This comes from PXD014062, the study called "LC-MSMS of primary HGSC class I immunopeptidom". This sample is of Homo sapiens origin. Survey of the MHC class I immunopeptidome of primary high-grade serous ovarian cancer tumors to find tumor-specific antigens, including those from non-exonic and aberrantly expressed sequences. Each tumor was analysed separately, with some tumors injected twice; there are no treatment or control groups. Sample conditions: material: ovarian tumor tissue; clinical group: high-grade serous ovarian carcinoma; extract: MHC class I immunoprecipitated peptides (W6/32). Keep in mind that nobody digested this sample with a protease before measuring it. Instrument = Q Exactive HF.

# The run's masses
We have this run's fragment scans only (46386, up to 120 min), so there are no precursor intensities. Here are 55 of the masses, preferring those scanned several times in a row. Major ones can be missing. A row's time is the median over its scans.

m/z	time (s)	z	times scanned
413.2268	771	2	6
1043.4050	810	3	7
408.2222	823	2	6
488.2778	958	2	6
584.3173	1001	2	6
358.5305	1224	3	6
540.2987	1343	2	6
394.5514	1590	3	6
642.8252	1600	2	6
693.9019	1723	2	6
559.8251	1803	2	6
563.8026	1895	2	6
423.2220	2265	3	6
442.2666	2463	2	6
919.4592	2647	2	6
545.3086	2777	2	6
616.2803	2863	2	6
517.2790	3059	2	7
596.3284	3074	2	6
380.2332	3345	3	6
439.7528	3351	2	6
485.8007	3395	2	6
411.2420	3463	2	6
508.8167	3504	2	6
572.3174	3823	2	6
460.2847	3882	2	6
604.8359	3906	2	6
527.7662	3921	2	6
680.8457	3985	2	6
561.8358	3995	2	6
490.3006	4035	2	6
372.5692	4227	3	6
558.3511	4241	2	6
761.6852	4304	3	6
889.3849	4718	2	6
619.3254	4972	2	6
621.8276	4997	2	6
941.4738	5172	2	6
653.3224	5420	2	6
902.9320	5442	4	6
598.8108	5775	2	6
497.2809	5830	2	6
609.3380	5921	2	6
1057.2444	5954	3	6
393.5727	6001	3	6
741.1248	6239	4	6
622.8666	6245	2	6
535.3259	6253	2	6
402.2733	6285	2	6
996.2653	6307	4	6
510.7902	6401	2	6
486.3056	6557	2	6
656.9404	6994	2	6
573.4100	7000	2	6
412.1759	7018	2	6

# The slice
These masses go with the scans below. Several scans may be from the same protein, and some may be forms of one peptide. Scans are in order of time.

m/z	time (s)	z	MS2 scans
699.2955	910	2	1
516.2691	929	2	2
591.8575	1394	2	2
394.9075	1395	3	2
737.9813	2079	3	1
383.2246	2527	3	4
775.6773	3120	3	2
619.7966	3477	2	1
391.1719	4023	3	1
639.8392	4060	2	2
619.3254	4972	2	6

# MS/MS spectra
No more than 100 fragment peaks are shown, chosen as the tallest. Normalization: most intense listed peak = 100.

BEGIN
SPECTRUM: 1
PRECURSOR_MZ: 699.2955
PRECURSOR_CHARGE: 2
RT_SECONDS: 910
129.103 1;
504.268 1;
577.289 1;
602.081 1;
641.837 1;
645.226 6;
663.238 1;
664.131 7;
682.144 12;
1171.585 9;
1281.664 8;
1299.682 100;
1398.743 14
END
Peptide call: none found

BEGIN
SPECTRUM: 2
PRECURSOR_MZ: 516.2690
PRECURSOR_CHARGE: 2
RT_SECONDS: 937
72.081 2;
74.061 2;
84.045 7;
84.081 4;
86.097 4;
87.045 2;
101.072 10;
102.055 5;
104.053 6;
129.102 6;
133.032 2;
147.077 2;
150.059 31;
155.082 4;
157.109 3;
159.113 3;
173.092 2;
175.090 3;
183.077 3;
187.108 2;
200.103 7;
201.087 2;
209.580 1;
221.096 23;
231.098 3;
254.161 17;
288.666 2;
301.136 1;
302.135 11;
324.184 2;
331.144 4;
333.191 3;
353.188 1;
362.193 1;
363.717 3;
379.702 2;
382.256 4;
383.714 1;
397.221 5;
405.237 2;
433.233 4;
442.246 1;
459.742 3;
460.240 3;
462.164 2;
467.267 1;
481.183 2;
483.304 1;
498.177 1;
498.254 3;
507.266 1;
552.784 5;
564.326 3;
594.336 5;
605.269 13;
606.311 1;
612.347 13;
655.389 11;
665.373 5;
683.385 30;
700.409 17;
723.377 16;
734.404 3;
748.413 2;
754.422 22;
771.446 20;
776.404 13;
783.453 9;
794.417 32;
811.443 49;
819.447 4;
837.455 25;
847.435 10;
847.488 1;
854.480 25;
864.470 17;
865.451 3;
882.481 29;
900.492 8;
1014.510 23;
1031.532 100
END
Peptide call: RPKTEAQAM
Confidence: 99%
From: G-protein coupled receptor-associated sorting protein 2 (GPRASP2, Q96D09)
Identified fragments: 150.059 -> y1+ +M | 221.096 -> y2+ +A | 254.161 -> b2+ +RP | 382.256 -> b3+ +K | 483.304 -> b4+ +T | 612.347 -> b5+ +E | 683.385 -> b6+ +A | 811.443 -> b7+ +Q | 882.481 -> b8+ +A | 331.144 -> y3-H2O+ | 594.336 -> b5-H2O+ | 665.373 -> b6-H2O+ | 333.191 -> b6-H2O++ | 794.417 -> b7-NH3+ | 397.221 -> b7-H2O++ | 864.470 -> b8-H2O+ | 865.451 -> b8-NH3+ | 433.233 -> b8-NH3++ | 655.389 -> a6+ | 783.453 -> a7+ | 854.480 -> a8+ | 507.266 -> p-H2O++ | 1031.532 -> p+ | 302.135 -> int TEA | 74.061 -> immonium T | 84.045 -> immonium E-H2O | 84.081 -> immonium K-NH3 | 101.072 -> immonium Q | 102.055 -> immonium E | 104.053 -> immonium M

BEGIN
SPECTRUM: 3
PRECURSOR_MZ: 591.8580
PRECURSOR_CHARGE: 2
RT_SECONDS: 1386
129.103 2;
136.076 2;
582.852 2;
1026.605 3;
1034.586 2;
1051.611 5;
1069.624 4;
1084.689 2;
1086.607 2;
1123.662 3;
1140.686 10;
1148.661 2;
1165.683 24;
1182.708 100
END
Peptide call: RPRREEVKL
Confidence: 90%
From: Delta(14)-sterol reductase LBR (LBR, Q14739)
Identified fragments: 1026.605 -> y8+ | 1051.611 -> b8+ | 1034.586 -> b8-NH3+ | 582.852 -> p-H2O++ | 1182.708 -> p+

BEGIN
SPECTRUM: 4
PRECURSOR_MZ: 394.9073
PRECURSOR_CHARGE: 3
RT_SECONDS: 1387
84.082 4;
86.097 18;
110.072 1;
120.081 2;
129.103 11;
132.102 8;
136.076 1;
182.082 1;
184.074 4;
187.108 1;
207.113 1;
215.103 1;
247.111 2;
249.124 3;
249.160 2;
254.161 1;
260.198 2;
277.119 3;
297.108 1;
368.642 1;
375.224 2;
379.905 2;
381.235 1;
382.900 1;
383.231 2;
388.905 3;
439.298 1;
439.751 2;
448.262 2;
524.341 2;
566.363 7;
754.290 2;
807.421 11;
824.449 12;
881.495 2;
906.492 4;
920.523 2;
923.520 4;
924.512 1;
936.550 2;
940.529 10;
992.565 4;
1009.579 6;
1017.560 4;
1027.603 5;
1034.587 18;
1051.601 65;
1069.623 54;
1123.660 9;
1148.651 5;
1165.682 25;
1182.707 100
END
Peptide call: RPRREEVKL
Confidence: 99%
From: Delta(14)-sterol reductase LBR (LBR, Q14739)
Identified fragments: 132.102 -> y1+ +L | 260.198 -> y2+ +K | 254.161 -> b2+ +RP | 566.363 -> b4+ +RR | 824.449 -> b6+ +EE | 923.520 -> b7+ +V | 1051.601 -> b8+ +K | 1009.579 -> y8-NH3+ | 807.421 -> b6-NH3+ | 906.492 -> b7-NH3+ | 1034.587 -> b8-NH3+ | 388.905 -> p-H2O+++ | 1182.707 -> p+ | 84.082 -> immonium K-NH3 | 86.097 -> immonium L/I

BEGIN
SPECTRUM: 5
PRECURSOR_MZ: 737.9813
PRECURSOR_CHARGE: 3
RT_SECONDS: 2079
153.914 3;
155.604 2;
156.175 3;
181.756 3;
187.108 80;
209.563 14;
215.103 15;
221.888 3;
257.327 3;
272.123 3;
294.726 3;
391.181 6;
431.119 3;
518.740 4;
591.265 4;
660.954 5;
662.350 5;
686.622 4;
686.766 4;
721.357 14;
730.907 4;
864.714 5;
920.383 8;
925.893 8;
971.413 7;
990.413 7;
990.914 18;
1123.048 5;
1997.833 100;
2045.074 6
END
Peptide call: DVGTDEEEETAKESTAEKDE
Confidence: 90%
From: Endoplasmin (HSP90B1, P14625)
Identified fragments: 391.181 -> y3+ +KDE | 591.265 -> y5+ +AE | 518.740 -> y9++ | 920.383 -> y16++ | 1997.833 -> y18+ +GT | 215.103 -> b2+ +DV | 272.123 -> b3+ +G | 990.413 -> y18-H2O++ | 990.914 -> y18-NH3++ | 187.108 -> a2+

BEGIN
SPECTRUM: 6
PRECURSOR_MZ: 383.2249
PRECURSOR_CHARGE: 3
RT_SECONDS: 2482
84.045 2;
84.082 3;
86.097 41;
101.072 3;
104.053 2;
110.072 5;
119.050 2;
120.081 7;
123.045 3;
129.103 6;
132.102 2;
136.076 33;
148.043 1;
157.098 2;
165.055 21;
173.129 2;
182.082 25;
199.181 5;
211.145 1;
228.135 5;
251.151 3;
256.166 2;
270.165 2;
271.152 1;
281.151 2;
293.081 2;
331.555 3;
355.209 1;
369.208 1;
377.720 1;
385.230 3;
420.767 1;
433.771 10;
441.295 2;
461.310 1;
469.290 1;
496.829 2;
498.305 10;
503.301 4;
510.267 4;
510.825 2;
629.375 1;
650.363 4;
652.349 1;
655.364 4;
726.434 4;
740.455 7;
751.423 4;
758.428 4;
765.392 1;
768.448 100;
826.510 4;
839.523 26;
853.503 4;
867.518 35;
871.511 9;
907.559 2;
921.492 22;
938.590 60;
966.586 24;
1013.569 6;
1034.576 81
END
Peptide call: LIRDNRVVY
Confidence: 99%
From: T-complex protein 1 subunit epsilon (CCT5, P48643)
Identified fragments: 182.082 -> y1+ +Y | 281.151 -> y2+ +V | 650.363 -> y5+ +NRV | 765.392 -> y6+ +D | 921.492 -> y7+ +R | 1034.576 -> y8+ +I | 498.305 -> b4+ | 768.448 -> b6+ +NR | 867.518 -> b7+ +V | 966.586 -> b8+ +V | 751.423 -> b6-NH3+ | 199.181 -> a2+ | 740.455 -> a6+ | 839.523 -> a7+ | 938.590 -> a8+ | 271.152 -> int NR | 469.290 -> int NRVV | 86.097 -> immonium L/I | 136.076 -> immonium Y

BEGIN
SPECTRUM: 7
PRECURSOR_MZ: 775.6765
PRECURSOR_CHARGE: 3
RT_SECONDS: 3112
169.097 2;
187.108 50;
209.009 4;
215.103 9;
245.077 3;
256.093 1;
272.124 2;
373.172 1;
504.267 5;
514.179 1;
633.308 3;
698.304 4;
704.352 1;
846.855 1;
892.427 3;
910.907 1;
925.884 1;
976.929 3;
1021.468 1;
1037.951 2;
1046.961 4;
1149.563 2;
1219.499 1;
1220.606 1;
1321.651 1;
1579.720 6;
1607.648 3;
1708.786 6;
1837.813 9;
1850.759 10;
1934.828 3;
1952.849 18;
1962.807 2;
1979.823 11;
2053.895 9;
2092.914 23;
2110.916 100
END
Against scan 5, the neutral mass is about 113.09 Da heavier. Recurring here: that scan's b2+ and b3+. Moved by the same mass, divided by the ion's charge: that scan's y3+ to 504.267 (y4+ here), y5+ to 704.352 (y6+ here), y16++ to 976.929 (y17++ here), y18+ to 2110.916 (y19+ here).
Peptide call: DVGTDEEEETAKESTAEKDEL
Confidence: 99%
From: Endoplasmin (HSP90B1, P14625)
Identified fragments: 504.267 -> y4+ | 633.308 -> y5+ +E | 704.352 -> y6+ +A | 892.427 -> y8+ +ST | 1021.468 -> y9+ +E | 1149.563 -> y10+ +K | 1220.606 -> y11+ +A | 1321.651 -> y12+ +T | 1708.786 -> y15+ +EEE | 1837.813 -> y16+ +E | 1952.849 -> y17+ +D | 976.929 -> y17++ | 2053.895 -> y18+ +T | 2110.916 -> y19+ +G | 215.103 -> b2+ +DV | 272.124 -> b3+ +G | 373.172 -> b4+ +T | 846.855 -> b16++ | 910.907 -> y16-NH3++ | 1934.828 -> y17-H2O+ | 2092.914 -> y19-H2O+ | 1046.961 -> y19-H2O++ | 187.108 -> a2+ | 245.077 -> int DE

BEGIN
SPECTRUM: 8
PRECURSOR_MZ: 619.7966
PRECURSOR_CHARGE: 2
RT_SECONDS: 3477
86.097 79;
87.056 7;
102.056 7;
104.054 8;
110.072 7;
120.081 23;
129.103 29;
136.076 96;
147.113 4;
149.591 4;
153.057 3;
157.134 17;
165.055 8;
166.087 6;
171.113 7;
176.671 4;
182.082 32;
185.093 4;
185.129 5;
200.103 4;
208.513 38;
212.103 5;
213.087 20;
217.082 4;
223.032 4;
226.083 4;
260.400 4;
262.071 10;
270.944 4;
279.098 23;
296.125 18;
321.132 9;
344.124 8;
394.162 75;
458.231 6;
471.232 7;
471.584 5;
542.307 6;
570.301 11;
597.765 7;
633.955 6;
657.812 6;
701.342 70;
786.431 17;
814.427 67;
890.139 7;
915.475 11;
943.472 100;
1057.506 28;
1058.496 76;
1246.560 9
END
Peptide call: AQRDVMLENY
Confidence: 99%
From: Zinc finger protein 286A (ZNF286A, Q9HBT8)
Identified fragments: 182.082 -> y1+ +Y | 296.125 -> y2+ +N | 200.103 -> b2+ +AQ | 471.232 -> b4+ +RD | 570.301 -> b5+ +V | 701.342 -> b6+ +M | 814.427 -> b7+ +L | 943.472 -> b8+ +E | 1057.506 -> b9+ +N | 279.098 -> y2-NH3+ | 542.307 -> a5+ | 786.431 -> a7+ | 915.475 -> a8+ | 86.097 -> immonium L/I | 87.056 -> immonium N | 102.056 -> immonium E | 104.054 -> immonium M | 136.076 -> immonium Y

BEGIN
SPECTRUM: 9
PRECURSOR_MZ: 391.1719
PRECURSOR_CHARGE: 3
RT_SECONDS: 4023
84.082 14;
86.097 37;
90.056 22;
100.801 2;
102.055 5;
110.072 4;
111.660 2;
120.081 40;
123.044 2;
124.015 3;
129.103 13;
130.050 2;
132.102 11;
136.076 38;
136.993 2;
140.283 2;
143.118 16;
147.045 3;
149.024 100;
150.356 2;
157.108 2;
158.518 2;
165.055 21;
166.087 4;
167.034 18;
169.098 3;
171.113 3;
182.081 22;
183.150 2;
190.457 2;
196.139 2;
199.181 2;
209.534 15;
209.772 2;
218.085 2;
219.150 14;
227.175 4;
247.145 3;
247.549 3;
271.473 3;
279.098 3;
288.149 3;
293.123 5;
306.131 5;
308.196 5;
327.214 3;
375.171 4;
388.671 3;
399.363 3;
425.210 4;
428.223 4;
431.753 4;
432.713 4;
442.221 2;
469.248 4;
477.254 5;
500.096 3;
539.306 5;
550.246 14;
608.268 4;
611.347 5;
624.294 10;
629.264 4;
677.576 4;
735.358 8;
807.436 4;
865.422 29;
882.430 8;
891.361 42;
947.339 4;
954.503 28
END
Peptide call: RMHTCFDVY
Confidence: 99%
From: Exostosin-2 (EXT2, Q93063)
Identified fragments: 182.081 -> y1+ +Y | 288.149 -> b2+ +RM | 425.210 -> b3+ +H | 629.264 -> b5+ +TC | 388.671 -> b6++ +F | 891.361 -> b7+ +D | 306.131 -> b5-H2O++ | 110.072 -> immonium H | 120.081 -> immonium F | 136.076 -> immonium Y

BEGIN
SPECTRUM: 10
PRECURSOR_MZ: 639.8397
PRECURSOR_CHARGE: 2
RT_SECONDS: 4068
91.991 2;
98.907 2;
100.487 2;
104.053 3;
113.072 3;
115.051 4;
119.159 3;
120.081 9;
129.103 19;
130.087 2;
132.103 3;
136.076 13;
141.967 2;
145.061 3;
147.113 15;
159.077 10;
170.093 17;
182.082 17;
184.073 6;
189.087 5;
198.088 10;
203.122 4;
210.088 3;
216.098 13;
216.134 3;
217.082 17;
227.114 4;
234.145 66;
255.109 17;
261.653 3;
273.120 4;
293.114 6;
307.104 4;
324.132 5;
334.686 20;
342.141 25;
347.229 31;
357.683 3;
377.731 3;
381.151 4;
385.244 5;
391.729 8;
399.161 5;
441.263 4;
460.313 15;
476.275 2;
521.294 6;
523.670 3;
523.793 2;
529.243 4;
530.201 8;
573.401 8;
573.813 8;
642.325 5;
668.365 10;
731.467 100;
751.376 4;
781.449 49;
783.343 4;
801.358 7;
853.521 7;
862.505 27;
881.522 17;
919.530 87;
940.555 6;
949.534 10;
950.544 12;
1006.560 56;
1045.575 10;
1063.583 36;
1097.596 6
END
Peptide call: no reliable match

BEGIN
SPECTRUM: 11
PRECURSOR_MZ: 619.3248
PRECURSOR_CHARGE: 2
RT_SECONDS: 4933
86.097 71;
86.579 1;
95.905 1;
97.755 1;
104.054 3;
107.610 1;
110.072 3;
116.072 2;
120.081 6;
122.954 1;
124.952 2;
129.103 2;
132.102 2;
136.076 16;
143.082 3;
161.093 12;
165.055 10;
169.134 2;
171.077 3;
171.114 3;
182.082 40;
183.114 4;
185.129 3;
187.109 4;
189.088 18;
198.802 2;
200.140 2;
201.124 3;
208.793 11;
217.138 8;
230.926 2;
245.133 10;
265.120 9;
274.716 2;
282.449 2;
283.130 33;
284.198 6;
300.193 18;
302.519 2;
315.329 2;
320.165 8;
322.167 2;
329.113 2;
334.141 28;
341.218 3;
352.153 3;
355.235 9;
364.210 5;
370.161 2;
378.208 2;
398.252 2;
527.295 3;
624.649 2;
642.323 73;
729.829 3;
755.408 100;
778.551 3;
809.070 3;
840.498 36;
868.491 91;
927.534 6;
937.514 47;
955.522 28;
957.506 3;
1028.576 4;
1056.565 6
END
Peptide call: RQLEDILSTY
Confidence: 99%
From: Alpha-taxilin (TXLNA, P40222)
Identified fragments: 182.082 -> y1+ +Y | 283.130 -> y2+ +T | 370.161 -> y3+ +S | 398.252 -> b3+ +RQL | 527.295 -> b4+ +E | 642.323 -> b5+ +D | 755.408 -> b6+ +I | 378.208 -> b6++ | 868.491 -> b7+ +L | 955.522 -> b8+ +S | 1056.565 -> b9+ +T | 265.120 -> y2-H2O+ | 352.153 -> y3-H2O+ | 937.514 -> b8-H2O+ | 840.498 -> a7+ | 927.534 -> a8+ | 1028.576 -> a9+ | 161.093 -> int ST-CO | 171.077 -> int ST-H2O | 183.114 -> int LS-H2O | 189.088 -> int ST | 201.124 -> int LS | 86.097 -> immonium L/I | 136.076 -> immonium Y

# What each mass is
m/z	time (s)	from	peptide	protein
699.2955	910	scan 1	unlabelled	-
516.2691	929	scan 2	RPKTEAQAM	GPRASP2
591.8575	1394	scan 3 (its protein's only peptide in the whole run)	RPRREEVKL	LBR (rests on one peptide)
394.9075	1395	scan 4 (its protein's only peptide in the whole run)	RPRREEVKL	LBR (rests on one peptide)
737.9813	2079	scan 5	DVGTDEEEETAKESTAEKDE	HSP90B1
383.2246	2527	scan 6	LIRDNRVVY	CCT5
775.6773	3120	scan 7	DVGTDEEEETAKESTAEKDEL	HSP90B1
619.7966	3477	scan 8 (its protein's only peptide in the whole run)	AQRDVMLENY	ZNF286A (rests on one peptide)
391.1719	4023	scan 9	RMHTCFDVY	EXT2
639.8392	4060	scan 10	unlabelled	-
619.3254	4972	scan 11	RQLEDILSTY	TXLNA

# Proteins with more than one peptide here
- Scans 5 and 7: 2 peptides of Endoplasmin (HSP90B1, P14625). These scans cover residues 783-803 of its 803 residues.